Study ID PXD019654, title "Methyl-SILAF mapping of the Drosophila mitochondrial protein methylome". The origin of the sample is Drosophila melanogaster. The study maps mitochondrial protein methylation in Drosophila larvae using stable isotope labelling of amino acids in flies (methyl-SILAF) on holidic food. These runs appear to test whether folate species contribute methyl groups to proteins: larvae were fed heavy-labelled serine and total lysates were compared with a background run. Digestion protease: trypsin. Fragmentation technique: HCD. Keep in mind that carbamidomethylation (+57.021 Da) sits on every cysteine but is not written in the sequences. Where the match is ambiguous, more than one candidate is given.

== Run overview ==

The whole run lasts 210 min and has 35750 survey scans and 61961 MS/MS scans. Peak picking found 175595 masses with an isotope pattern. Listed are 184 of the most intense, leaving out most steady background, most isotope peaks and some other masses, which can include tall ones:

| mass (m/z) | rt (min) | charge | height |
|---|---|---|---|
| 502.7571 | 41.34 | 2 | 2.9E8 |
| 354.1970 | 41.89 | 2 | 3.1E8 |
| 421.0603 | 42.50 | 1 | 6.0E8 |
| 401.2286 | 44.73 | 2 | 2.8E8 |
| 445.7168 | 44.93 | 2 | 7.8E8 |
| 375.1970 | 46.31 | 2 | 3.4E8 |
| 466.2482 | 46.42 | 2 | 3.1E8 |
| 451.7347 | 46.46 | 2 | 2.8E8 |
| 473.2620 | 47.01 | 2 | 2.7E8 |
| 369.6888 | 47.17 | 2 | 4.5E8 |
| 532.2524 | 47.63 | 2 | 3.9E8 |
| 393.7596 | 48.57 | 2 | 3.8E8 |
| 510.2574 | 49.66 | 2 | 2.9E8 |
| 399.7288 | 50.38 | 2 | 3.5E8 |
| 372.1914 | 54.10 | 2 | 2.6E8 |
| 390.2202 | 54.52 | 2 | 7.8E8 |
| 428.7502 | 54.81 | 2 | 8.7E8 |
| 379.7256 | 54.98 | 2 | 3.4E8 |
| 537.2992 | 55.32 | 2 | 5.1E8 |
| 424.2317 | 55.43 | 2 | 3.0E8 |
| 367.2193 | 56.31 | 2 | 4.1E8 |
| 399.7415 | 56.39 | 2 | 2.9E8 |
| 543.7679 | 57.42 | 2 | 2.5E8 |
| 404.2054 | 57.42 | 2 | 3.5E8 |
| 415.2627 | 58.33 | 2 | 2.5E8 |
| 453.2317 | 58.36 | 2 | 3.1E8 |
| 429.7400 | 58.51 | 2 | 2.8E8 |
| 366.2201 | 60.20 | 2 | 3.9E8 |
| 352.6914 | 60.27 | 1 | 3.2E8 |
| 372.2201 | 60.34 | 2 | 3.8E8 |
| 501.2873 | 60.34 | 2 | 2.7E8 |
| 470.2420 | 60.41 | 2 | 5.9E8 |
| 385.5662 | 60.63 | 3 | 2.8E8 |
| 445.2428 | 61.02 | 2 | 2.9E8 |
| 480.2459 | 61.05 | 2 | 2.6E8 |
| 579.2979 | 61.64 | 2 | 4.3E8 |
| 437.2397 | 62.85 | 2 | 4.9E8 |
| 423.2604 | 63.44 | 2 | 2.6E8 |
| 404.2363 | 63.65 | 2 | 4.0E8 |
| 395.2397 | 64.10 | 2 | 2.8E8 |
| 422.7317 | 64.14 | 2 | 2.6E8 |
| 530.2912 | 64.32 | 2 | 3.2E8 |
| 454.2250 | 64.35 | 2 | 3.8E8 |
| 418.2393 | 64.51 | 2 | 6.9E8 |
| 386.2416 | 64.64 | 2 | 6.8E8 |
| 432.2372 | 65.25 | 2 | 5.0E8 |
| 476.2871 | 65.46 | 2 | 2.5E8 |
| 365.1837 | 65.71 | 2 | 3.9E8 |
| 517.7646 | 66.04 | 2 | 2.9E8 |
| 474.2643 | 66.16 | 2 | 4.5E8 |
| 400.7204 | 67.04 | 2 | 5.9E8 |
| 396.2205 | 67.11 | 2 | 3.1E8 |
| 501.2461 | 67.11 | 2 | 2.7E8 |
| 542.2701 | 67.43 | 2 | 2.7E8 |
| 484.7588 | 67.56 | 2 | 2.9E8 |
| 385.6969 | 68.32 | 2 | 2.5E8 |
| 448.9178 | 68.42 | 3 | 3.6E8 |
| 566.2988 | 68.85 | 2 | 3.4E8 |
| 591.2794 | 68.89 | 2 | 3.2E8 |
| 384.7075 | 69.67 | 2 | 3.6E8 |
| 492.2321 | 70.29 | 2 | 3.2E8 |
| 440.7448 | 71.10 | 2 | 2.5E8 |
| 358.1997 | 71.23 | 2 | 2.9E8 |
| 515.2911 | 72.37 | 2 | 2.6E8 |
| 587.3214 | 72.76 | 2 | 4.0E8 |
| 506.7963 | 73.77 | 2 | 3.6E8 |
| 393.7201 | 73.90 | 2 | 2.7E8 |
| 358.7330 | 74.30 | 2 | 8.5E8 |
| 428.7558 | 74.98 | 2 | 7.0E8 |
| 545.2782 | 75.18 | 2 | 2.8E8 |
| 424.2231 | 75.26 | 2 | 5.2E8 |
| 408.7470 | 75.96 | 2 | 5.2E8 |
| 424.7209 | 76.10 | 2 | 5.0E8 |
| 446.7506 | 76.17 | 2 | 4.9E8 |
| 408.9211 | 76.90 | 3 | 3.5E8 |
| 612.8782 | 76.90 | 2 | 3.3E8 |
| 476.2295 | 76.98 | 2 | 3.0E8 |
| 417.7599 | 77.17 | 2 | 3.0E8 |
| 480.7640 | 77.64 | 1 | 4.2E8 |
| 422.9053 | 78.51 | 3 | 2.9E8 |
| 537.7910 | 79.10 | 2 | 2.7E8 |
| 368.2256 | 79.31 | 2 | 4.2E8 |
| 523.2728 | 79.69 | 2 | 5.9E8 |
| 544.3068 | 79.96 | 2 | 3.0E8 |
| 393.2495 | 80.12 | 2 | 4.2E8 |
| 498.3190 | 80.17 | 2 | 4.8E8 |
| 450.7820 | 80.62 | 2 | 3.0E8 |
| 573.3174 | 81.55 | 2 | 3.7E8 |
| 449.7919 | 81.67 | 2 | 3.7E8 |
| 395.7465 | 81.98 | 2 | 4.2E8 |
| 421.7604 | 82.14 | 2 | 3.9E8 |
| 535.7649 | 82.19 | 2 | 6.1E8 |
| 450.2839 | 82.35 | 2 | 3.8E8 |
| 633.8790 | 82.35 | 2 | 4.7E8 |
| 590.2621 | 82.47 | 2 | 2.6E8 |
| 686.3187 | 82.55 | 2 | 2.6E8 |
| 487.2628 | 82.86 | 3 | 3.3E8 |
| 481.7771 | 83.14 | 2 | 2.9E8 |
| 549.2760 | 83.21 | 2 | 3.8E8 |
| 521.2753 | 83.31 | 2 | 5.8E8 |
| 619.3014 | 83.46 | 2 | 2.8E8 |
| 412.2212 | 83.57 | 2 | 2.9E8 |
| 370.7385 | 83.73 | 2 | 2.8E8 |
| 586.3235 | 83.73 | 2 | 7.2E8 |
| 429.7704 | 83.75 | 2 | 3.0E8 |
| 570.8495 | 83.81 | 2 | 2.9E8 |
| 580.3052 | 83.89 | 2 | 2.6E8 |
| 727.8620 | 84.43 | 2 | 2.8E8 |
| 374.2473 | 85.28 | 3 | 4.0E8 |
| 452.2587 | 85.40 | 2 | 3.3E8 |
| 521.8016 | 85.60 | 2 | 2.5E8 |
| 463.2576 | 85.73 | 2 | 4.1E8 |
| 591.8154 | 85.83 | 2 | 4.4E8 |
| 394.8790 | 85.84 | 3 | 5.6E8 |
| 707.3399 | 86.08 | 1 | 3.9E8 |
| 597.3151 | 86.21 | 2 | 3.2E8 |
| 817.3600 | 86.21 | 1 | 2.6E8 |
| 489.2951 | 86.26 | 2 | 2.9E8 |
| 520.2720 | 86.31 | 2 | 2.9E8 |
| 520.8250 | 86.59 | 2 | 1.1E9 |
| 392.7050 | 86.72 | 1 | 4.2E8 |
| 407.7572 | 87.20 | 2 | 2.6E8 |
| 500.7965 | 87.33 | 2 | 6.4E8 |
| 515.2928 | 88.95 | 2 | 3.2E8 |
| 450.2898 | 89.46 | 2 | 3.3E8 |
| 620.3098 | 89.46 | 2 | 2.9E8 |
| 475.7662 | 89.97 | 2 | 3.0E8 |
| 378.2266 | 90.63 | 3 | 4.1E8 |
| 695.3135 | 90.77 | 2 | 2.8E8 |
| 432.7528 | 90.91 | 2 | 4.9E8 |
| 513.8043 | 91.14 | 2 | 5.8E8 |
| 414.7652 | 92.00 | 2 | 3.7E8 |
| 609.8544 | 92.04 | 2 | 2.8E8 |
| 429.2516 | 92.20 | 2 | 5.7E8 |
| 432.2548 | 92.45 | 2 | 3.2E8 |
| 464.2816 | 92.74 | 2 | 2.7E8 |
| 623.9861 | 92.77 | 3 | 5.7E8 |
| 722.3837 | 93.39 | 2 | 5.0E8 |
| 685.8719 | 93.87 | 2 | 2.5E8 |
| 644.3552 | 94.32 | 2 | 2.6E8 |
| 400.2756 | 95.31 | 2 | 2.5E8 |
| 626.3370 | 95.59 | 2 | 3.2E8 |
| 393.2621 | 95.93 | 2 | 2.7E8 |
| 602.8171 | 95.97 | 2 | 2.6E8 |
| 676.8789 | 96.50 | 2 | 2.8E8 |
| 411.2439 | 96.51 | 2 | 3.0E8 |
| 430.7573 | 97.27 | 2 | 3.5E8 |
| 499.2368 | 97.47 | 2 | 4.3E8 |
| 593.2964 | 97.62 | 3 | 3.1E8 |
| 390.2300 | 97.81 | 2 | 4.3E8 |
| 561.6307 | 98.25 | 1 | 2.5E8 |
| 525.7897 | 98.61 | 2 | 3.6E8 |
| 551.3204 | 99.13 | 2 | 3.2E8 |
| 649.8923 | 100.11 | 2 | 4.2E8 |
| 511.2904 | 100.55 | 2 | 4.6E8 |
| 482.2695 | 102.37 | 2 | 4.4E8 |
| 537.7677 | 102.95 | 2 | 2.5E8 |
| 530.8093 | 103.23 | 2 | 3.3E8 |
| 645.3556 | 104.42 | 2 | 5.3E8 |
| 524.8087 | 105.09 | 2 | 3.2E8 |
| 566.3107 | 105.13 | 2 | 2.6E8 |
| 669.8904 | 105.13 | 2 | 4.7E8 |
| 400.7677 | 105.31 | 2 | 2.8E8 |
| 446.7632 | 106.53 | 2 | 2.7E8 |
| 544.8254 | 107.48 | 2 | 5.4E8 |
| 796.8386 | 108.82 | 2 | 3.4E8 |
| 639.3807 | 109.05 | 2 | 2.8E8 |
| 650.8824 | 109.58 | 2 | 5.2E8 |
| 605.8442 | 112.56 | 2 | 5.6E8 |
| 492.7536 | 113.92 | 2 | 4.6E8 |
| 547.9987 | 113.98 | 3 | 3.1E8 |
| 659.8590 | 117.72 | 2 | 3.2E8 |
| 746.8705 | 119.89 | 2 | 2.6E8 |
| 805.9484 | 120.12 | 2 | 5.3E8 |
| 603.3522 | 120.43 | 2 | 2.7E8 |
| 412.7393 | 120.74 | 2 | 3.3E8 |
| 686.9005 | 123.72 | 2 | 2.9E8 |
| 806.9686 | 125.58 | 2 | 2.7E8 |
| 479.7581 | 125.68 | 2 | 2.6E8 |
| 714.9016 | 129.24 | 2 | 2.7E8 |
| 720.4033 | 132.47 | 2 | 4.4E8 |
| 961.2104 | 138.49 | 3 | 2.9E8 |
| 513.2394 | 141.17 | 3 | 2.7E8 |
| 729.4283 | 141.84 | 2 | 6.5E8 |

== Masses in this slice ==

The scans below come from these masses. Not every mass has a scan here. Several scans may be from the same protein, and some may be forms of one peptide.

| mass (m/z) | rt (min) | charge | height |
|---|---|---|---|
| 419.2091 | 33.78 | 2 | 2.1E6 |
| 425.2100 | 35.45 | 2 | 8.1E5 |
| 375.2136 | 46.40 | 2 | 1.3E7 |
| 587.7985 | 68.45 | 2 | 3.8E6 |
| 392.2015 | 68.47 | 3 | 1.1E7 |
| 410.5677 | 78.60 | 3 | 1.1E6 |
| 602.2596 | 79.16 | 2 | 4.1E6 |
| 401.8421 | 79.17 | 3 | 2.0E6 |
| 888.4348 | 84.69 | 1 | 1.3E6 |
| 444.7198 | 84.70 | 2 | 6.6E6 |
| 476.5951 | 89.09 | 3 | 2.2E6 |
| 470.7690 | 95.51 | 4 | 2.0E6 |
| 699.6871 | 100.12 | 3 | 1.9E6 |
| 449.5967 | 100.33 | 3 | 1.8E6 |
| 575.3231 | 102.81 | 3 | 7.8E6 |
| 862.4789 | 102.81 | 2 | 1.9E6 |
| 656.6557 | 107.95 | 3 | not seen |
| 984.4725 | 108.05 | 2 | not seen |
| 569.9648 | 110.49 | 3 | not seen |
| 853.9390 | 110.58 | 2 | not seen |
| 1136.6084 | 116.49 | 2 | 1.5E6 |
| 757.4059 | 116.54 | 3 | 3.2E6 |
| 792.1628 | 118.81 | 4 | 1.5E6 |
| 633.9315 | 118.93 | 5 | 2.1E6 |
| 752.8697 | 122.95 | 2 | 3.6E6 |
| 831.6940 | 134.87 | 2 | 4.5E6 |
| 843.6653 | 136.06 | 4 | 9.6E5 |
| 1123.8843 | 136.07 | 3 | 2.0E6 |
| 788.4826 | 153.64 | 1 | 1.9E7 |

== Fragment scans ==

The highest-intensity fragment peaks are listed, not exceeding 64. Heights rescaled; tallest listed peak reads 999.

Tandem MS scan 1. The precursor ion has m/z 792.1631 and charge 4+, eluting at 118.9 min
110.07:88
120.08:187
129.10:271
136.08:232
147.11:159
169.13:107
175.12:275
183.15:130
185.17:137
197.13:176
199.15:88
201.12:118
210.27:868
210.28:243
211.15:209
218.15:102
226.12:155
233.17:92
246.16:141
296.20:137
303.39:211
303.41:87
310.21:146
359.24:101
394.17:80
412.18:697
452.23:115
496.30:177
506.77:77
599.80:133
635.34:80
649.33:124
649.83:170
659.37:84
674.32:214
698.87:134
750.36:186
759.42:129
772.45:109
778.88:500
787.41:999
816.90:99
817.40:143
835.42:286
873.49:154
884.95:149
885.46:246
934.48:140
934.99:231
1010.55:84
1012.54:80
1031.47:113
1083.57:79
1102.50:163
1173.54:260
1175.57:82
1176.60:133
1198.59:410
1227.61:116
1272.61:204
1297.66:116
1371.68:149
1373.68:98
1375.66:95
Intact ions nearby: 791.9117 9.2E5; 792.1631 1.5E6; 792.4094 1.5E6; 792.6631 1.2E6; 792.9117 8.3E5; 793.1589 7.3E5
Rank 1: REPSGFLPGAADVVVIGGGSAGCHTLYHLAR picked at isotope +1
Posterior probability: 0.99
Source protein: FI21471p1 (CG6385-RA, T2FFP0)
Annotated peaks:
- 110.07: Imm-H
- 120.08: Imm-F
- 136.08: Imm-Y
- 175.12: y1
- 183.15: LP-CO internal
- 199.15: VV internal
- 211.15: LP internal
- 226.12: PGA internal
- 246.16: y2
- 359.24: y3
- 412.18: PGAAD internal
- 452.23: b4-H2O
- 496.30: y4
- 506.77: b10++
- 599.80: b12++
- 649.33: b13++
- 649.83: y11++
- 659.37: y5
- 674.32: b6
- 698.87: b14++
- 750.36: y14++
- 759.42: a7
- 772.45: y6
- 778.88: y15++
- 787.41: b7
- 835.42: y16++
- 873.49: y7
- 884.95: y17++
- 885.46: y17++ M+1
- 934.48: y18++
- 934.99: y18++ M+1
- 1010.55: y8
- 1083.57: b11
- 1198.59: b12
- 1227.61: y10
- 1297.66: b13

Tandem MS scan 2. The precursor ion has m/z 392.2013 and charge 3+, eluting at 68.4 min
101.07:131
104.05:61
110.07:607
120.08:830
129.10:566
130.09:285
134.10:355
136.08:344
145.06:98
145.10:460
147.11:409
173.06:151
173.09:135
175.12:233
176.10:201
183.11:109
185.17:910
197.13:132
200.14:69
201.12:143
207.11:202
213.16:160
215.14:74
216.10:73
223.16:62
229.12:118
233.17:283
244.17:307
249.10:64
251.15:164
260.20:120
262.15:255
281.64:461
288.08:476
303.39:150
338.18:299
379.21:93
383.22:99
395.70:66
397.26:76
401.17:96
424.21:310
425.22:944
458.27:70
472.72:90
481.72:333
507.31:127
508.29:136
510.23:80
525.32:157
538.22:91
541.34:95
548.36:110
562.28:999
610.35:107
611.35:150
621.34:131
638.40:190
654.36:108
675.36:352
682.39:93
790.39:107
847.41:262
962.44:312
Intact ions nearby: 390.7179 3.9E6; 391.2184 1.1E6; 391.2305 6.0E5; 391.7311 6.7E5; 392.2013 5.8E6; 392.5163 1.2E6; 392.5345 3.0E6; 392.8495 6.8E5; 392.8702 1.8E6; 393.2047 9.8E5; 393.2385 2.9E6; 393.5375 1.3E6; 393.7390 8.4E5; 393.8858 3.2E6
Rank 1: VLDGDLHYSR
Posterior probability: 0.99
Source protein: FI21471p1 (CG6385-RA, T2FFP0)
Annotated peaks:
- 110.07: Imm-H
- 136.08: Imm-Y
- 145.06: DG-CO internal
- 173.06: DG internal
- 175.12: y1
- 185.17: a2
- 201.12: LD-CO internal
- 213.16: b2
- 223.16: LH-CO internal
- 229.12: LD internal
- 251.15: LH internal
- 262.15: y2
- 281.64: y4++
- 288.08: DGD internal
- 338.18: y5++
- 395.70: y6++
- 401.17: LDGD internal
- 424.21: y7++
- 425.22: y3
- 472.72: y8-H2O++
- 481.72: y8++
- 562.28: y4
- 675.36: y5
- 790.39: y6
- 847.41: y7
- 962.44: y8

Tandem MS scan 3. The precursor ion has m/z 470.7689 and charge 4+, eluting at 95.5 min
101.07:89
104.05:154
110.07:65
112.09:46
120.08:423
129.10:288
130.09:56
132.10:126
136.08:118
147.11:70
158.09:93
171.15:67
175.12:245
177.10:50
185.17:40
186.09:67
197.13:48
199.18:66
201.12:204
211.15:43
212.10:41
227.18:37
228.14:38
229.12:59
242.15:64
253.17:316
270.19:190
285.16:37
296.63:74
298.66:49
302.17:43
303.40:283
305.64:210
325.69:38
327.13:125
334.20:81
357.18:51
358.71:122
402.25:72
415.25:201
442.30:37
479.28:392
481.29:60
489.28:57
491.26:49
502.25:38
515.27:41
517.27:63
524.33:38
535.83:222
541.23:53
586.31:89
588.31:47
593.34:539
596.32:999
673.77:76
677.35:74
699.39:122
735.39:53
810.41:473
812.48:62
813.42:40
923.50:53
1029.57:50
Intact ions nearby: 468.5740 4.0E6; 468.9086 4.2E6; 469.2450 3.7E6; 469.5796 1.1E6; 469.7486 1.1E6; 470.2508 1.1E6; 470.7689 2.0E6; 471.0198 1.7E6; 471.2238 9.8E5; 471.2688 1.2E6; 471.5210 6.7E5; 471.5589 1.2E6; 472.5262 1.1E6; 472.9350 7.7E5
Rank 1: LRPNDVDIQLLANSRR
Posterior probability: 0.99
Source protein: FI21471p1 (CG6385-RA, T2FFP0)
Annotated peaks:
- 101.07: Imm-Q
- 112.09: Imm-R-NH3
- 158.09: y1-NH3
- 175.12: y1
- 186.09: AN internal
- 199.18: LL-CO internal
- 201.12: DI-CO internal
- 212.10: PN internal
- 227.18: LL internal
- 229.12: DI internal
- 242.15: IQ internal
- 253.17: b2-NH3
- 270.19: b2
- 298.66: b5++
- 302.17: y5++
- 327.13: PND internal
- 357.18: DIQ internal
- 358.71: y6++
- 415.25: y7++
- 479.28: y8++
- 481.29: b4
- 515.27: y4-NH3
- 517.27: b9-H2O++
- 535.83: y9++
- 541.23: PNDVD internal
- 586.31: y5-NH3
- 593.34: y10++
- 596.32: b5
- 699.39: y6-NH3
- 810.41: b7
- 812.48: y7-NH3
- 923.50: b8

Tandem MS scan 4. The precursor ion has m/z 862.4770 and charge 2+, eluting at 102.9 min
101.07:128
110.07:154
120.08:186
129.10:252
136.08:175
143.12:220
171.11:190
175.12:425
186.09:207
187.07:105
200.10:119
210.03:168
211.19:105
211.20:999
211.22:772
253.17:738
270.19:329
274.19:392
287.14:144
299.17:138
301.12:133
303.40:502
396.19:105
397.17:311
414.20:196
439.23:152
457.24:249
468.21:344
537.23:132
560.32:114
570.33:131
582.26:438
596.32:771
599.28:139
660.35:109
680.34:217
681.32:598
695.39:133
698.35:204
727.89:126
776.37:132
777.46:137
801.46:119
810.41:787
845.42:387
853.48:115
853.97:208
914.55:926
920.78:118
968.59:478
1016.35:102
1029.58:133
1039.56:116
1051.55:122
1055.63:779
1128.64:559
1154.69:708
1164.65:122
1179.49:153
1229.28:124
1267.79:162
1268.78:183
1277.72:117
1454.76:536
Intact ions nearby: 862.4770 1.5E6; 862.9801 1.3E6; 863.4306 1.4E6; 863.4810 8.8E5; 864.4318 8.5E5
Compared with scan 3, this peptide measures about 156.11 Da lighter. Recurring here: scan 3's b2, b5, b7 and y1.
Rank 1: LRPNDVDIQLLANSR
Posterior probability: 0.99
Source protein: FI21471p1 (CG6385-RA, T2FFP0)
Annotated peaks:
- 101.07: Imm-Q
- 175.12: y1
- 253.17: b2-NH3
- 270.19: b2
- 299.17: LAN internal
- 560.32: y5
- 596.32: b5
- 695.39: b6
- 727.89: y13++
- 801.46: y7
- 810.41: b7
- 853.48: precursor-H2O++
- 853.97: precursor-NH3++
- 914.55: y8
- 1029.58: y9
- 1051.55: b9
- 1128.64: y10
- 1164.65: b10
- 1277.72: b11
- 1454.76: y13

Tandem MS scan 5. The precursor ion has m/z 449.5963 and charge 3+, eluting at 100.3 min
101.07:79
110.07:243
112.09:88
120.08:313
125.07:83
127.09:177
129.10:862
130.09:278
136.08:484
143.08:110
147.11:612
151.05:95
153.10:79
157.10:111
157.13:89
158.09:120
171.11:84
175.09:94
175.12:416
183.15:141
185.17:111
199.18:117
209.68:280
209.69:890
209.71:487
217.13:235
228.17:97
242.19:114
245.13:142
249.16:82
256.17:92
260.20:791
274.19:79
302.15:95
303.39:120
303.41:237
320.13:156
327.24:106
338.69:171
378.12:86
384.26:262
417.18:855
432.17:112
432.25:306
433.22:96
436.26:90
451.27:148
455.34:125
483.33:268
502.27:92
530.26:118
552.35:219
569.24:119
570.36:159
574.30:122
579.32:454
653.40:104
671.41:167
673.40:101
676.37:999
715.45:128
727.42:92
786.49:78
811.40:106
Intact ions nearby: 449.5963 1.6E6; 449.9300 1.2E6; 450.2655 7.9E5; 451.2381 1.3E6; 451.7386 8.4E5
Rank 1: KVVGVSTPFGDIK
Posterior probability: 0.99
Source protein: FI21471p1 (CG6385-RA, T2FFP0)
Annotated peaks:
- 120.08: Imm-F
- 129.10: y1-H2O
- 130.09: y1-NH3
- 147.11: y1
- 228.17: b2
- 242.19: y2-H2O
- 256.17: VVG internal
- 260.20: y2
- 302.15: PFG internal
- 320.13: FGD internal
- 327.24: b3
- 338.69: y6++
- 384.26: b4
- 417.18: PFGD internal
- 432.25: y4
- 455.34: a5
- 483.33: b5
- 530.26: PFGDI internal
- 552.35: b6-H2O
- 570.36: b6
- 579.32: y5
- 653.40: b7-H2O
- 671.41: b7
- 676.37: y6

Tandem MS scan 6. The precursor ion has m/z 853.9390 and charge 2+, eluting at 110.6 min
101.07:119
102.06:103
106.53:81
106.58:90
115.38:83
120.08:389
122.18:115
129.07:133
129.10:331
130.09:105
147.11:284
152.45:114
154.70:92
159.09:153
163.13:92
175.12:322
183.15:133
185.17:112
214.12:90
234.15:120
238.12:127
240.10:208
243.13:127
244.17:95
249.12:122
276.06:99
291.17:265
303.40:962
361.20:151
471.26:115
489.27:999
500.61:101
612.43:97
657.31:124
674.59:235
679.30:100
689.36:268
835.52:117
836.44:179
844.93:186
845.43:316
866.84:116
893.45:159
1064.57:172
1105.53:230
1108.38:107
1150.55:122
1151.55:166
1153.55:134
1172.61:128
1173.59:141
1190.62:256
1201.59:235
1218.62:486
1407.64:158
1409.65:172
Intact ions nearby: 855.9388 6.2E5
Rank 1: QGWERPGFFLPTGSK
Posterior probability: 0.90
Source protein: FI21471p1 (CG6385-RA, T2FFP0)
Annotated peaks:
- 101.07: a1
- 102.06: Imm-E
- 120.08: Imm-F
- 129.10: y1-H2O
- 130.09: y1-NH3
- 147.11: y1
- 159.09: Imm-W
- 234.15: y2
- 291.17: y3
- 471.26: y5-H2O
- 489.27: y5
- 657.31: b5
- 844.93: precursor-H2O++
- 845.43: precursor-NH3++
- 1105.53: b9
- 1190.62: a10
- 1201.59: b10-NH3
- 1218.62: b10

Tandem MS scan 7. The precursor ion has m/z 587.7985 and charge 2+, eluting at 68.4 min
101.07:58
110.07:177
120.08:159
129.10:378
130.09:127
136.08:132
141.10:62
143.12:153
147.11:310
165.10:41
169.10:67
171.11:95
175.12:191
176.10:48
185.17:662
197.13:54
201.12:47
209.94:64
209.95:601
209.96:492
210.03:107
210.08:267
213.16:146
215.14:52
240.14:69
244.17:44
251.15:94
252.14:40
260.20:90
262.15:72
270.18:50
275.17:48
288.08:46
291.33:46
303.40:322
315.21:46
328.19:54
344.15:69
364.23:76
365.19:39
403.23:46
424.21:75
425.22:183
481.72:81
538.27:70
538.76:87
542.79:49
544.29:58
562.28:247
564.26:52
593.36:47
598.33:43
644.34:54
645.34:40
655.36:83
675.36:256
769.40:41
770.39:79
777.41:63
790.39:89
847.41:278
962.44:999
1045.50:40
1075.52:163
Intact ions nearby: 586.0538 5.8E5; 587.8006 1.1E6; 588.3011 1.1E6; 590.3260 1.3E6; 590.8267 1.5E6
Same neutral mass as scan 2, in a different charge state and at about the same time. The peaks in common include scan 2's y3, y4, y5, y6, y7, y7++, y8 and y8++.
Rank 1: VLDGDLHYSR
Posterior probability: 0.99
Source protein: FI21471p1 (CG6385-RA, T2FFP0)
Annotated peaks:
- 110.07: Imm-H
- 136.08: Imm-Y
- 175.12: y1
- 185.17: a2
- 213.16: b2
- 251.15: LH internal
- 262.15: y2
- 288.08: DGD internal
- 328.19: b3
- 424.21: y7++
- 425.22: y3
- 481.72: y8++
- 538.27: y9++
- 562.28: y4
- 675.36: y5
- 790.39: y6
- 847.41: y7
- 962.44: y8
- 1075.52: y9

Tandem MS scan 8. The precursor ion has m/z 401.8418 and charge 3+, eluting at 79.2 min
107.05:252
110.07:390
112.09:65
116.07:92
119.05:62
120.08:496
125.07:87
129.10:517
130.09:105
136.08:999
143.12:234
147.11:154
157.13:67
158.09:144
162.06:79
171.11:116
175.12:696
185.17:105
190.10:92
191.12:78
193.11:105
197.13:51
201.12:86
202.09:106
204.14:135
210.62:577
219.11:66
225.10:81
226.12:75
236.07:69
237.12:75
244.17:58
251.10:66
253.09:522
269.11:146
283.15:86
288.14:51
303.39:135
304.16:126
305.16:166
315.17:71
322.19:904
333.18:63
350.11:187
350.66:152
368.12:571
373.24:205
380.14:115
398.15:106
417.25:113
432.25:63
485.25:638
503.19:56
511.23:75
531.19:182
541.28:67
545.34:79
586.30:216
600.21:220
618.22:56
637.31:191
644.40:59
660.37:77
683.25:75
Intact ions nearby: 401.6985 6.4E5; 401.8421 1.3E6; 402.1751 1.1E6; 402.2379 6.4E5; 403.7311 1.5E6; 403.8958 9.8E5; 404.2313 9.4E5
Rank 1: DHDYSTYFR
Posterior probability: 0.99
Source protein: FI21471p1 (CG6385-RA, T2FFP0)
Annotated peaks:
- 110.07: Imm-H
- 112.09: Imm-R-NH3
- 120.08: Imm-F
- 136.08: Imm-Y
- 158.09: y1-NH3
- 175.12: y1
- 225.10: a2
- 251.10: YS internal
- 253.09: b2
- 305.16: y2-NH3
- 322.19: y2
- 350.11: b3-H2O
- 368.12: b3
- 485.25: y3
- 503.19: a4
- 531.19: b4
- 586.30: y4
- 600.21: b5-H2O
- 618.22: b5

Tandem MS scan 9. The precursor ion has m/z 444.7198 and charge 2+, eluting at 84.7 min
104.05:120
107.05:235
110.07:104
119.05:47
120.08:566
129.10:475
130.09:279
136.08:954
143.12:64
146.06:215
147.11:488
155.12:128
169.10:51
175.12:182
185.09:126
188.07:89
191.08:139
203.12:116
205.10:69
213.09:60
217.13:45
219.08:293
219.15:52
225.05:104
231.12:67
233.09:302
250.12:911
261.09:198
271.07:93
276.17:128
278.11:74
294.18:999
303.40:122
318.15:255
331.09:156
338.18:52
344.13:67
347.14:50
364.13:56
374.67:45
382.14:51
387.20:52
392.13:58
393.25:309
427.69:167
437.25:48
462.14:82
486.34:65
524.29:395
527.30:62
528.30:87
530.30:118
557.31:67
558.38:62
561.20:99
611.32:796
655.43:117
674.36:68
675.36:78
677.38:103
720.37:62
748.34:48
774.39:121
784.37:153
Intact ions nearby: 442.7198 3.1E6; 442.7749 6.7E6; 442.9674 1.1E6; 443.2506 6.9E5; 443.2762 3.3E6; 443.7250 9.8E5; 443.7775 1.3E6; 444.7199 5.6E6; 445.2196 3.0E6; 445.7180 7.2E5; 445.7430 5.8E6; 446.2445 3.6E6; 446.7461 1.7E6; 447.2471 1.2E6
Rank 1: NYSMVFK
Posterior probability: 0.99
Source protein: FI21471p1 (CG6385-RA, T2FFP0)
Annotated peaks:
- 104.05: Imm-M
- 120.08: Imm-F
- 129.10: y1-H2O
- 130.09: y1-NH3
- 136.08: Imm-Y
- 147.11: y1
- 203.12: MV-CO internal
- 219.08: SM internal
- 231.12: MV internal
- 250.12: a2
- 261.09: b2-NH3
- 276.17: y2-H2O
- 278.11: b2
- 294.18: y2
- 318.15: SMV internal
- 347.14: b3-H2O
- 364.13: YSM-H2O internal
- 382.14: YSM internal
- 393.25: y3
- 524.29: y4
- 611.32: y5
- 774.39: y6

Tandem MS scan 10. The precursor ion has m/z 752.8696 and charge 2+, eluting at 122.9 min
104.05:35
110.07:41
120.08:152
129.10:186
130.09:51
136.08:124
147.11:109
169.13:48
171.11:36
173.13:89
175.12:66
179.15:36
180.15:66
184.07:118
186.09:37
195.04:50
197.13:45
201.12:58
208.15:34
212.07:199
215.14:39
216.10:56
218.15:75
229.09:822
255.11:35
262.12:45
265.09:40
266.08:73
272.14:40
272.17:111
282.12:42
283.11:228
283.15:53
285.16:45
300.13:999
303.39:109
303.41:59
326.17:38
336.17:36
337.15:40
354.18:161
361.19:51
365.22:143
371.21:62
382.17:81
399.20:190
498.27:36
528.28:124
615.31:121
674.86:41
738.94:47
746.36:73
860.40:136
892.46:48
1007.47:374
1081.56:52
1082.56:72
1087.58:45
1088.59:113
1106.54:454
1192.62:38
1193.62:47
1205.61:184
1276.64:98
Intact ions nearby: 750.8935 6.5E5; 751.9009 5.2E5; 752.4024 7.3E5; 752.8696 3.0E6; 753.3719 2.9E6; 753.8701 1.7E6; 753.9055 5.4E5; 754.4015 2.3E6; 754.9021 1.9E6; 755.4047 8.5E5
Rank 1: NNAVVFNMSYFAK
Posterior probability: 0.99
Source protein: FI21471p1 (CG6385-RA, T2FFP0)
Annotated peaks:
- 104.05: Imm-M
- 120.08: Imm-F
- 129.10: y1-H2O
- 130.09: y1-NH3
- 136.08: Imm-Y
- 147.11: y1
- 171.11: AV internal
- 186.09: NA internal
- 201.12: y2-NH3
- 212.07: b2-NH3
- 218.15: y2
- 229.09: b2
- 262.12: FN internal
- 272.14: a3
- 282.12: b3-H2O
- 283.11: b3-NH3
- 285.16: NAV internal
- 300.13: b3
- 361.19: VFN internal
- 365.22: y3
- 371.21: a4
- 382.17: b4-NH3
- 399.20: b4
- 498.27: b5
- 528.28: y4
- 615.31: y5
- 746.36: y6
- 860.40: y7
- 1007.47: y8
- 1106.54: y9
- 1205.61: y10
- 1276.64: y11

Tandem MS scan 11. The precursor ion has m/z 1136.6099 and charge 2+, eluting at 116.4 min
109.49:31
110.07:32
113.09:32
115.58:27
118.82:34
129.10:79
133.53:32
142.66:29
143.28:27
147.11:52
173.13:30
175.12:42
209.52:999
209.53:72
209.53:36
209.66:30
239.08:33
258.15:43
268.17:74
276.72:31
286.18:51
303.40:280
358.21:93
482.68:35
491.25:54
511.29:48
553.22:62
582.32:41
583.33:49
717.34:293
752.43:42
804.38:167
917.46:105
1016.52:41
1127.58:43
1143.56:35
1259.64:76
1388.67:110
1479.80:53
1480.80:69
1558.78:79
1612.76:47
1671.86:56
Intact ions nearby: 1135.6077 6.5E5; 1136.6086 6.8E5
Rank 1: LATVGSALGIEN(deam)QVLSPEDTQK picked at isotope +1
Posterior probability: 0.70
Lower-ranked matches: LATVGSALGIENQ(deam)VLSPEDTQK picked at isotope +1 (confidence 0.15); anything else (confidence 0.15)
Source protein: FI21471p1 (CG6385-RA, T2FFP0)
Annotated peaks (top candidate):
- 129.10: y1-H2O
- 147.11: y1
- 258.15: y2-NH3
- 268.17: b3-H2O
- 286.18: b3
- 358.21: y3-H2O
- 491.25: y4
- 511.29: b6-H2O
- 582.32: b7-H2O
- 583.33: b7-H2O M+1
- 717.34: y6
- 752.43: b9-H2O
- 804.38: y7
- 917.46: y8
- 1016.52: y9
- 1127.58: b12
- 1388.67: y12
- 1558.78: y14
- 1671.86: y15

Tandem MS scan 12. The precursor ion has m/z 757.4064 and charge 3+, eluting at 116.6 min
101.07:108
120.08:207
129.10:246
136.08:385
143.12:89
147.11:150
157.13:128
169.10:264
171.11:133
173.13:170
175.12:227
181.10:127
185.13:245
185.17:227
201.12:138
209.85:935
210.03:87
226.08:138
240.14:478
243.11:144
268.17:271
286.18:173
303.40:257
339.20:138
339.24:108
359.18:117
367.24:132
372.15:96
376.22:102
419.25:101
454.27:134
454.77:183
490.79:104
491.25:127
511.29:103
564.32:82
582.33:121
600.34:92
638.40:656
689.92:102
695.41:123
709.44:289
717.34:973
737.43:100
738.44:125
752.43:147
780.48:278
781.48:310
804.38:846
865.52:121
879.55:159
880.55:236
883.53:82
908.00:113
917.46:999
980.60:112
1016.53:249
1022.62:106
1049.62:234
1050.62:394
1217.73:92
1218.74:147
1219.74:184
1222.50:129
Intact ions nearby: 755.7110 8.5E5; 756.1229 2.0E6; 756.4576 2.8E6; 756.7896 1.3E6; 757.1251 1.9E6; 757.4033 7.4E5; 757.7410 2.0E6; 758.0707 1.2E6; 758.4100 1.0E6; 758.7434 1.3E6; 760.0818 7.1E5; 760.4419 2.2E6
Rank 1: LATVGSALGIENQVLSPEDTQK
Posterior probability: 0.99
Source protein: FI21471p1 (CG6385-RA, T2FFP0)
Annotated peaks:
- 101.07: Imm-Q
- 129.10: y1-H2O
- 147.11: y1
- 157.13: a2
- 185.13: b2
- 268.17: b3-H2O
- 286.18: b3
- 359.18: y6++
- 367.24: b4-H2O
- 372.15: ENQ internal
- 376.22: y3
- 491.25: y4
- 511.29: b6-H2O
- 582.33: b7-H2O
- 600.34: b7
- 695.41: b8-H2O
- 717.34: y6
- 752.43: b9-H2O
- 804.38: y7
- 865.52: b10-H2O
- 883.53: b10
- 917.46: y8
- 1016.53: y9
Looks chimeric with: REPLVAAVAAAPAAVVAAPAPVVR (3+), giving y1 175.12, y6 638.40, y7 709.44, b7 737.43, y8 780.48, y9 879.55, b11 1049.62

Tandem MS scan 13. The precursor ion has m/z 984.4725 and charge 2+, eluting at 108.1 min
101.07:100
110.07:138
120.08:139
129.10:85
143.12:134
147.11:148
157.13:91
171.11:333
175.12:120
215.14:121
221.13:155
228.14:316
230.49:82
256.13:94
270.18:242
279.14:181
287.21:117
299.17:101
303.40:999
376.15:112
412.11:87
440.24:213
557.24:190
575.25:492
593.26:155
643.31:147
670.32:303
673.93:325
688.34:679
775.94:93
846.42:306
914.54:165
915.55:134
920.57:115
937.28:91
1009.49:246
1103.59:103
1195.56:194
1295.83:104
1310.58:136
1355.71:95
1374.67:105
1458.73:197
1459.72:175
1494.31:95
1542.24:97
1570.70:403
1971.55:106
Rank 1: AVVQPYDWYGSYVHQR
Posterior probability: 0.90
Source protein: FI21471p1 (CG6385-RA, T2FFP0)
Annotated peaks:
- 101.07: Imm-Q
- 110.07: Imm-H
- 143.12: a2
- 171.11: b2
- 175.12: y1
- 270.18: b3
- 376.15: PYD internal
- 440.24: y3
- 846.42: y7
- 1009.49: y8
- 1195.56: y9
- 1310.58: y10
- 1570.70: y12

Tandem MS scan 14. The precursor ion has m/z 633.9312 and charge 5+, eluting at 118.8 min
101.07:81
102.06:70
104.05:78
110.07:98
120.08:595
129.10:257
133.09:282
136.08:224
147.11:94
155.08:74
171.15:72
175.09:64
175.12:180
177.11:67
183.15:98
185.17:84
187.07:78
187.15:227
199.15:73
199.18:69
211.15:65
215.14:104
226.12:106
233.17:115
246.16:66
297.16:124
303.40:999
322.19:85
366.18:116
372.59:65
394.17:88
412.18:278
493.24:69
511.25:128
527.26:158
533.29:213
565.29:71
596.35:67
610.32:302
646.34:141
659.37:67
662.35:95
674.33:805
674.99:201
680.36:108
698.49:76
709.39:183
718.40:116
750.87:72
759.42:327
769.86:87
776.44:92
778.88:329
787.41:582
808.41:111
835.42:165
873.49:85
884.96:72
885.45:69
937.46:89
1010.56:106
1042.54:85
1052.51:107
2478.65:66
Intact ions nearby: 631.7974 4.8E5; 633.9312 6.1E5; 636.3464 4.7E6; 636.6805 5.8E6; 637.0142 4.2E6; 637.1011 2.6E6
Rank 1: REPSGFLPGAADVVVIGGGSAGCHTLYHLAR picked at isotope +1
Posterior probability: 0.90
Source protein: FI21471p1 (CG6385-RA, T2FFP0)
Annotated peaks:
- 102.06: Imm-E
- 110.07: Imm-H
- 120.08: Imm-F
- 136.08: Imm-Y
- 175.12: y1
- 226.12: PGA internal
- 246.16: y2
- 297.16: PGAA internal
- 322.19: HLA internal
- 366.18: b3-NH3
- 412.18: PGAAD internal
- 511.25: PGAADV internal
- 527.26: b5
- 533.29: b11-H2O++
- 646.34: a6
- 659.37: y5
- 674.33: b6
- 759.42: a7
- 769.86: y15-H2O++
- 778.88: y15++
- 787.41: b7
- 835.42: y16++
- 873.49: y7
- 884.96: y17++
- 1010.56: y8

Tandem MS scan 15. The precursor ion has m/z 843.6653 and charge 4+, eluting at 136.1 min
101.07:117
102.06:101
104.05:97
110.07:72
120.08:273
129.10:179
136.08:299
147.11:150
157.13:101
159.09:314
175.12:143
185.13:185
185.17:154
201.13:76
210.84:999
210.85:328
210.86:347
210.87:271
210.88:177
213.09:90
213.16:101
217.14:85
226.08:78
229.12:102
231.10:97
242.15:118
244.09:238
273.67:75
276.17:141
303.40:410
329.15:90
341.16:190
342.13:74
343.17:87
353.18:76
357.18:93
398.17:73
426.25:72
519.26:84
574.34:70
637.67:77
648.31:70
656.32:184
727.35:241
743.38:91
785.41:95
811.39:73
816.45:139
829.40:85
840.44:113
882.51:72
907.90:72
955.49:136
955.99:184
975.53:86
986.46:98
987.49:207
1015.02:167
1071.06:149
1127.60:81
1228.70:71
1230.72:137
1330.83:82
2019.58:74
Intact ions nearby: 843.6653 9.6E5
Rank 1: MLQQLEEETELDPGWIQNGGIFIAHNETR picked at isotope +3
Posterior probability: 0.85
Lower-ranked matches: anything else (confidence 0.15)
Source protein: FI21471p1 (CG6385-RA, T2FFP0)
Annotated peaks:
- 101.07: Imm-Q
- 102.06: Imm-E
- 104.05: Imm-M
- 110.07: Imm-H
- 120.08: Imm-F
- 159.09: Imm-W
- 175.12: y1
- 217.14: a2
- 276.17: y2
- 341.16: PGW internal
- 519.26: y4
- 656.32: y5
- 727.35: y6
- 743.38: b6
- 785.41: y14++
- 840.44: y7
- 955.49: y17++
- 955.99: y17++ M+1

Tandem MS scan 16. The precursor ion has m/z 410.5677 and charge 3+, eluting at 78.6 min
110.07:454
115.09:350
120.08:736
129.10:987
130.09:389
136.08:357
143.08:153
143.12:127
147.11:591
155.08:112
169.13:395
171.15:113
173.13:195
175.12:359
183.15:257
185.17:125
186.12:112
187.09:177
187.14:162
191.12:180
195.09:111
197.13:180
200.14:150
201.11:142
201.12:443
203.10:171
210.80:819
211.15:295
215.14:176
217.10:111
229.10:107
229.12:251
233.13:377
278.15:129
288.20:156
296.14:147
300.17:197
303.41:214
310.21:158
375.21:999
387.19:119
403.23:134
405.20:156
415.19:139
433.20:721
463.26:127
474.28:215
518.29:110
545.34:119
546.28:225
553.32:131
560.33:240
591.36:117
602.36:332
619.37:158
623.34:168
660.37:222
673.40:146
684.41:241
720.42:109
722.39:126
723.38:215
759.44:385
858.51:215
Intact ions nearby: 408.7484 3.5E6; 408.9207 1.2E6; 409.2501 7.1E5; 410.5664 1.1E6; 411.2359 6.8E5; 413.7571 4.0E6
Rank 1: HGTHLPLVPMK
Posterior probability: 0.99
Source protein: FI21471p1 (CG6385-RA, T2FFP0)
Annotated peaks:
- 110.07: Imm-H
- 129.10: y1-H2O
- 130.09: y1-NH3
- 147.11: y1
- 195.09: b2
- 217.10: b4++
- 278.15: y2
- 296.14: b3
- 310.21: PLV internal
- 375.21: y3
- 405.20: a4
- 415.19: b4-H2O
- 433.20: b4
- 474.28: y4
- 518.29: a5
- 546.28: b5
- 684.41: y6

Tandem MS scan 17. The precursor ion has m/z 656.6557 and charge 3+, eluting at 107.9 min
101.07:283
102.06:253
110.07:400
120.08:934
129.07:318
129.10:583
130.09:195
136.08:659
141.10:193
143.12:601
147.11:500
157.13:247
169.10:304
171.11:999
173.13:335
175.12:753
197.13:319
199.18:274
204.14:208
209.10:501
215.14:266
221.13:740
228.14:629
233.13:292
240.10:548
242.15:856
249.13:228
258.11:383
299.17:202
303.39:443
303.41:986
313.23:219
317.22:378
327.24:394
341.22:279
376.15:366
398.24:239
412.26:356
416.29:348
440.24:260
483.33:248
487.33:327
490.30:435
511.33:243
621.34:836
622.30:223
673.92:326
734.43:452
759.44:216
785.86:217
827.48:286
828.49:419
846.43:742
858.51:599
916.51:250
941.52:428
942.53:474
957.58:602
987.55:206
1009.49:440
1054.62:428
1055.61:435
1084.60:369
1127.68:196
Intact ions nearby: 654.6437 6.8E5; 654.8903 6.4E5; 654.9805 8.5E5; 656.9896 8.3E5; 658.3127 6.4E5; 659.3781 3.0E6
The same neutral mass as scan 13, in a different charge state and at about the same time. The peaks in common include scan 13's b2, y1, y3, y7 and y8.
Rank 1: AVVQPYDWYGSYVHQR
Posterior probability: 0.90
Source protein: FI21471p1 (CG6385-RA, T2FFP0)
Annotated peaks:
- 101.07: Imm-Q
- 110.07: Imm-H
- 136.08: Imm-Y
- 143.12: a2
- 171.11: b2
- 175.12: y1
- 398.24: b4
- 440.24: y3
- 785.86: y12++
- 846.43: y7
- 1009.49: y8

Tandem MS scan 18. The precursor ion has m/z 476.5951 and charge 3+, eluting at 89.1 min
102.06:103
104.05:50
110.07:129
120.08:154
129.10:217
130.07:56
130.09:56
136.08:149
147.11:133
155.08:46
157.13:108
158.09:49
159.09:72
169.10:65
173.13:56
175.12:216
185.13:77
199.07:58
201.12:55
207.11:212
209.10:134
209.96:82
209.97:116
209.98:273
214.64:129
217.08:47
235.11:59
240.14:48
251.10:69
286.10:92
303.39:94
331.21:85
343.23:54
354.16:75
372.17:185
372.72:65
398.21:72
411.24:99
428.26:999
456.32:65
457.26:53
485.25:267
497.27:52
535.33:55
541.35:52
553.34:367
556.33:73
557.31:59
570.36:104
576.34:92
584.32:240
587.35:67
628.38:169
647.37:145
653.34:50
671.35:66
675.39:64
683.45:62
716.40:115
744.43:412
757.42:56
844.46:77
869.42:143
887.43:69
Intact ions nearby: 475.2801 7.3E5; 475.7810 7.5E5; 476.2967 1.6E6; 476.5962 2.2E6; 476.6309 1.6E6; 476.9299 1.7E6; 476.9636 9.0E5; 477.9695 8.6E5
Rank 1: HAYIVSESIPGVR
Posterior probability: 0.99
Source protein: FI21471p1 (CG6385-RA, T2FFP0)
Annotated peaks:
- 102.06: Imm-E
- 110.07: Imm-H
- 136.08: Imm-Y
- 155.08: PG internal
- 158.09: y1-NH3
- 173.13: SI-CO internal
- 175.12: y1
- 199.07: SE-H2O internal
- 201.12: SI internal
- 207.11: AY-CO internal
- 209.10: b2
- 214.64: y4++
- 217.08: SE internal
- 235.11: AY internal
- 331.21: y3
- 354.16: b3-H2O
- 372.17: b3
- 411.24: y4-NH3
- 428.26: y4
- 457.26: a4
- 485.25: b4
- 541.35: y5
- 556.33: a5
- 584.32: b5
- 628.38: y6
- 653.34: b6-H2O
- 671.35: b6
- 757.42: y7
- 844.46: y8
- 869.42: b8-H2O
- 887.43: b8

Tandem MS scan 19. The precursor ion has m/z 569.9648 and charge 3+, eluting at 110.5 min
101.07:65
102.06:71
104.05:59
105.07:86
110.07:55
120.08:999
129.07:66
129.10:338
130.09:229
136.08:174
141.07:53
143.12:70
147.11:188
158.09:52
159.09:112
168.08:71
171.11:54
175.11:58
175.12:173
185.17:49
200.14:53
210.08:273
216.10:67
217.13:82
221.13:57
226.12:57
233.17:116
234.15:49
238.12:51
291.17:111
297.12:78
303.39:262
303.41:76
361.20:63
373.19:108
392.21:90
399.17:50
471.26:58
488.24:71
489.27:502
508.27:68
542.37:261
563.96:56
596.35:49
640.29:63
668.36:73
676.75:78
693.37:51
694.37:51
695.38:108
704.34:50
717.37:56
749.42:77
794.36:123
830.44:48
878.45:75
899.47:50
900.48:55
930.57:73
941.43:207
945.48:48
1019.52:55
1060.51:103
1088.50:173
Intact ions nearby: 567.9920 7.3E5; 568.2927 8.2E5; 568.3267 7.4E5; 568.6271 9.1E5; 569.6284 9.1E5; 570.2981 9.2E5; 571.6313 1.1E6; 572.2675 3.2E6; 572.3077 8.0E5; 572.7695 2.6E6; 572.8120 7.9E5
Rank 1: QGWERPGFFLPTGSK picked at isotope +1
Posterior probability: 0.99
Source protein: FI21471p1 (CG6385-RA, T2FFP0)
Annotated peaks:
- 101.07: a1
- 102.06: Imm-E
- 120.08: Imm-F
- 129.10: y1-H2O
- 130.09: y1-NH3
- 147.11: y1
- 158.09: a2
- 159.09: Imm-W
- 168.08: b2-H2O
- 234.15: y2
- 291.17: y3
- 392.21: y4
- 471.26: y5-H2O
- 489.27: y5
- 563.96: precursor-NH3+++
- 640.29: b5-NH3
- 668.36: y12++
- 749.42: y7
- 794.36: b7-NH3
- 941.43: b8-NH3
- 1088.50: b9-NH3

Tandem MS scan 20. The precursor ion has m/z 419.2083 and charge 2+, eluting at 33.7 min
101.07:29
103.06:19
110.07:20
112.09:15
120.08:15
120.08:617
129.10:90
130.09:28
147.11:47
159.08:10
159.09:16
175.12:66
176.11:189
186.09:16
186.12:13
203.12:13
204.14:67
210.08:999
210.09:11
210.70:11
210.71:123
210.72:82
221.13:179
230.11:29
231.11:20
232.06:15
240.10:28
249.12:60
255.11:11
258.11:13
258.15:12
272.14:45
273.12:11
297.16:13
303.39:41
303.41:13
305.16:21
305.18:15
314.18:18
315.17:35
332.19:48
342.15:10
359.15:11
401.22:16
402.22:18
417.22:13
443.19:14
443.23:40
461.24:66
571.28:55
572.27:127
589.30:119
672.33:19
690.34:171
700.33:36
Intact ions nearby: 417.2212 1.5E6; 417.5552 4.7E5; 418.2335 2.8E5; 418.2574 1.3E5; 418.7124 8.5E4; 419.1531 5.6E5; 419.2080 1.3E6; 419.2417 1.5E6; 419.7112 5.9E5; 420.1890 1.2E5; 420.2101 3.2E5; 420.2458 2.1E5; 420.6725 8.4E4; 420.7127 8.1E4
Rank 1: FTQEQGK
Posterior probability: 0.90
Source protein: FI21471p1 (CG6385-RA, T2FFP0)
Annotated peaks:
- 101.07: Imm-Q
- 120.08: Imm-F
- 129.10: y1-H2O
- 130.09: y1-NH3
- 147.11: y1
- 186.12: y2-H2O
- 204.14: y2
- 221.13: a2
- 230.11: TQ internal
- 231.11: b2-H2O
- 240.10: QE-H2O internal
- 249.12: b2
- 258.11: QE internal
- 314.18: y3-H2O
- 315.17: y3-NH3
- 332.19: y3
- 443.19: QEQG internal
- 443.23: y4-H2O
- 461.24: y4
- 571.28: y5-H2O
- 572.27: y5-NH3
- 589.30: y5
- 672.33: y6-H2O
- 690.34: y6

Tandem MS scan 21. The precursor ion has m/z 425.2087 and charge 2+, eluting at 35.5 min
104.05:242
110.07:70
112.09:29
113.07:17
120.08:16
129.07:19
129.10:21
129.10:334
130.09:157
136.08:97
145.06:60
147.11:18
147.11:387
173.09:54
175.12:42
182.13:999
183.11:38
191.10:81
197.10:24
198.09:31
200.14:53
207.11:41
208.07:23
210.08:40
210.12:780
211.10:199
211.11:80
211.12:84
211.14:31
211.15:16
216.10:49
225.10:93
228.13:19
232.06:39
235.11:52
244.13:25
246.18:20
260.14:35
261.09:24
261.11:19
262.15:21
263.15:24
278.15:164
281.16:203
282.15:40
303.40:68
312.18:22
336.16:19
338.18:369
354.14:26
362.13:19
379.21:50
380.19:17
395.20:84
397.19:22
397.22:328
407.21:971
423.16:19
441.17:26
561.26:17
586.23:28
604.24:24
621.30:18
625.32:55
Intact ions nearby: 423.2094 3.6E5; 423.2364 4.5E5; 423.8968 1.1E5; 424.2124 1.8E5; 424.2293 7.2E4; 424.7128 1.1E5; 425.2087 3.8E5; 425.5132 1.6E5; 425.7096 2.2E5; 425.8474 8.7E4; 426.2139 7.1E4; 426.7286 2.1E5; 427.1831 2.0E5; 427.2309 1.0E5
Rank 1: SHESYVK
Posterior probability: 0.90
Source protein: FI21471p1 (CG6385-RA, T2FFP0)
Annotated peaks:
- 110.07: Imm-H
- 129.10: y1-H2O
- 130.09: y1-NH3
- 136.08: Imm-Y
- 147.11: y1
- 197.10: a2
- 225.10: b2
- 246.18: y2
- 354.14: b3
- 423.16: b4-H2O
- 441.17: b4
- 586.23: b5-H2O
- 604.24: b5
- 625.32: y5

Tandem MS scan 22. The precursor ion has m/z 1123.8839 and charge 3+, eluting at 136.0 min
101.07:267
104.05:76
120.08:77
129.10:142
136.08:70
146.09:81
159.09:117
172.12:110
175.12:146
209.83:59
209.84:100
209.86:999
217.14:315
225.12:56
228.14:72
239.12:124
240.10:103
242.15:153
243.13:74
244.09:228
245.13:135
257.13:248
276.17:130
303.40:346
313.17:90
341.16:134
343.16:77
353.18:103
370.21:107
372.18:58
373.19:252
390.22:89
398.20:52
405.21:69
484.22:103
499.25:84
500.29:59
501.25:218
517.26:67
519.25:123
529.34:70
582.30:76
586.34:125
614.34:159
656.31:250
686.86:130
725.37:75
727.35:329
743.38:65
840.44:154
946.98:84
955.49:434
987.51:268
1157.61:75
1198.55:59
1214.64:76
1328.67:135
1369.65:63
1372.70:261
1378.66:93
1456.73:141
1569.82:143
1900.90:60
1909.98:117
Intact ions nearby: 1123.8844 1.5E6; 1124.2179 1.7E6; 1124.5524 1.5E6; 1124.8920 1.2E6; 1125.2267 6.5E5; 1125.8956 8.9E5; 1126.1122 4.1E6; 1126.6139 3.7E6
Rank 1: MLQQLEEETELDPGWIQNGGIFIAHNETR picked at isotope +1
Posterior probability: 0.99
Source protein: FI21471p1 (CG6385-RA, T2FFP0)
Annotated peaks:
- 101.07: Imm-Q
- 104.05: Imm-M
- 120.08: Imm-F
- 159.09: Imm-W
- 175.12: y1
- 217.14: a2
- 225.12: LE-H2O internal
- 228.14: GGI internal
- 242.15: LQ internal
- 243.13: LE internal
- 244.09: NE internal
- 245.13: b2
- 257.13: QQ internal
- 276.17: y2
- 341.16: PGW internal
- 370.21: LQQ internal
- 372.18: LEE internal
- 373.19: b3
- 405.21: y3
- 484.22: b4-NH3
- 499.25: QQLE internal
- 501.25: b4
- 519.25: y4
- 582.30: PGWIQ internal
- 586.34: a5
- 614.34: b5
- 656.31: y5
- 725.37: b6-H2O
- 727.35: y6
- 743.38: b6
- 840.44: y7
- 946.98: y17-NH3++
- 955.49: y17++
- 987.51: y8
- 1157.61: y10
- 1214.64: y11
- 1328.67: y12
- 1369.65: y24-NH3++
- 1456.73: y13
- 1569.82: y14
- 1909.98: y17

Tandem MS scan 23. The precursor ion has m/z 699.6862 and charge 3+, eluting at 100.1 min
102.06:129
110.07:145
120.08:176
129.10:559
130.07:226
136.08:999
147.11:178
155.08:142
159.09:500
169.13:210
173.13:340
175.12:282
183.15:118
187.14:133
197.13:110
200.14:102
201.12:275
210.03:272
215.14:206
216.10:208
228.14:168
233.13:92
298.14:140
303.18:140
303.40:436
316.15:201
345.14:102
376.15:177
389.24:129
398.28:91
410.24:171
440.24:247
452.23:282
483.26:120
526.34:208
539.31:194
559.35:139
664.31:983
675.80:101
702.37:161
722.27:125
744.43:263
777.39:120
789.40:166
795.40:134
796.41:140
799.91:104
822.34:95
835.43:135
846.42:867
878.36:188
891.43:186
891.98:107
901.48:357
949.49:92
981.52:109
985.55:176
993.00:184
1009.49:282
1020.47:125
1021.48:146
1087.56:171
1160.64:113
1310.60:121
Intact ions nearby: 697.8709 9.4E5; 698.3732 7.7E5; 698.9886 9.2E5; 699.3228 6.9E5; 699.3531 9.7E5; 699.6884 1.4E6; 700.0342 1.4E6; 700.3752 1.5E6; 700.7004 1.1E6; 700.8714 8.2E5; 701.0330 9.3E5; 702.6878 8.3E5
Rank 1: KAVVQPYDWYGSYVHQR picked at isotope +1
Posterior probability: 0.99
Source protein: FI21471p1 (CG6385-RA, T2FFP0)
Annotated peaks:
- 110.07: Imm-H
- 136.08: Imm-Y
- 159.09: Imm-W
- 175.12: y1
- 200.14: b2
- 303.18: y2
- 376.15: PYD internal
- 398.28: b4
- 440.24: y3
- 526.34: b5
- 539.31: y4
- 702.37: y5
- 789.40: y6
- 846.42: y7
- 901.48: b8
- 1009.49: y8
- 1087.56: b9
- 1310.60: y10

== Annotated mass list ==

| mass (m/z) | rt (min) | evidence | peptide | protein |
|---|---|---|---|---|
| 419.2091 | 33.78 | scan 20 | FTQEQGK | FI21471p1 (T2FFP0) |
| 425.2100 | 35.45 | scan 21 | SHESYVK | FI21471p1 (T2FFP0) |
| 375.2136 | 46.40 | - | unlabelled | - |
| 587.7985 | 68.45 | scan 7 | VLDGDLHYSR | FI21471p1 (T2FFP0) |
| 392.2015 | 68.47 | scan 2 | VLDGDLHYSR | FI21471p1 (T2FFP0) |
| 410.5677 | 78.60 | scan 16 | HGTHLPLVPMK | FI21471p1 (T2FFP0) |
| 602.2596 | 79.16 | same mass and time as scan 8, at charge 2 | DHDYSTYFR | FI21471p1 (T2FFP0) |
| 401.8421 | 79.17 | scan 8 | DHDYSTYFR | FI21471p1 (T2FFP0) |
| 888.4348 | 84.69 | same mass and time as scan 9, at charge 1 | NYSMVFK | FI21471p1 (T2FFP0) |
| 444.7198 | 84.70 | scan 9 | NYSMVFK | FI21471p1 (T2FFP0) |
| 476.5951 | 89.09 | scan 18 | HAYIVSESIPGVR | FI21471p1 (T2FFP0) |
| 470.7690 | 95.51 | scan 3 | LRPNDVDIQLLANSRR | FI21471p1 (T2FFP0) |
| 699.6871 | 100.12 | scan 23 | KAVVQPYDWYGSYVHQR picked at isotope +1 | FI21471p1 (T2FFP0) |
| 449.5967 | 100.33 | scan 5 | KVVGVSTPFGDIK | FI21471p1 (T2FFP0) |
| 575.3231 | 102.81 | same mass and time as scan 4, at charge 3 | LRPNDVDIQLLANSR | FI21471p1 (T2FFP0) |
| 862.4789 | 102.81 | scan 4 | LRPNDVDIQLLANSR | FI21471p1 (T2FFP0) |
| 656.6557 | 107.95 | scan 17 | AVVQPYDWYGSYVHQR | FI21471p1 (T2FFP0) |
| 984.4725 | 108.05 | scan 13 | AVVQPYDWYGSYVHQR | FI21471p1 (T2FFP0) |
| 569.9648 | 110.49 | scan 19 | QGWERPGFFLPTGSK picked at isotope +1 | FI21471p1 (T2FFP0) |
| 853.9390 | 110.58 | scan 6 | QGWERPGFFLPTGSK | FI21471p1 (T2FFP0) |
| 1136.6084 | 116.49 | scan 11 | LATVGSALGIEN(deam)QVLSPEDTQK picked at isotope +1 (uncertain) | FI21471p1 (T2FFP0) |
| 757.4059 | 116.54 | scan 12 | LATVGSALGIENQVLSPEDTQK | FI21471p1 (T2FFP0) |
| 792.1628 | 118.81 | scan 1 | REPSGFLPGAADVVVIGGGSAGCHTLYHLAR picked at isotope +1 | FI21471p1 (T2FFP0) |
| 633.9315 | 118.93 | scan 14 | REPSGFLPGAADVVVIGGGSAGCHTLYHLAR picked at isotope +1 | FI21471p1 (T2FFP0) |
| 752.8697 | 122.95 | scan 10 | NNAVVFNMSYFAK | FI21471p1 (T2FFP0) |
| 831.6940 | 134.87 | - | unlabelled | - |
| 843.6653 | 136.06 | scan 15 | MLQQLEEETELDPGWIQNGGIFIAHNETR picked at isotope +3 | FI21471p1 (T2FFP0) |
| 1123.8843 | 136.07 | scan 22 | MLQQLEEETELDPGWIQNGGIFIAHNETR picked at isotope +1 | FI21471p1 (T2FFP0) |
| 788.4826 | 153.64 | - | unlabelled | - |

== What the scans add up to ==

- Scans 1, 2, 3, 4, 5, 6, 7, 8, 9, 10, 11, 12, 13, 14, 15, 16, 17, 18, 19, 20, 21, 22 and 23: 17 peptides of FI21471p1 (CG6385-RA, T2FFP0). These scans cover residues 40-70, 98-142, 149-170, 231-243, 262-285, 292-300, 425-431, 440-453, 483-514, 523-532 and 549-561 of its 907 residues.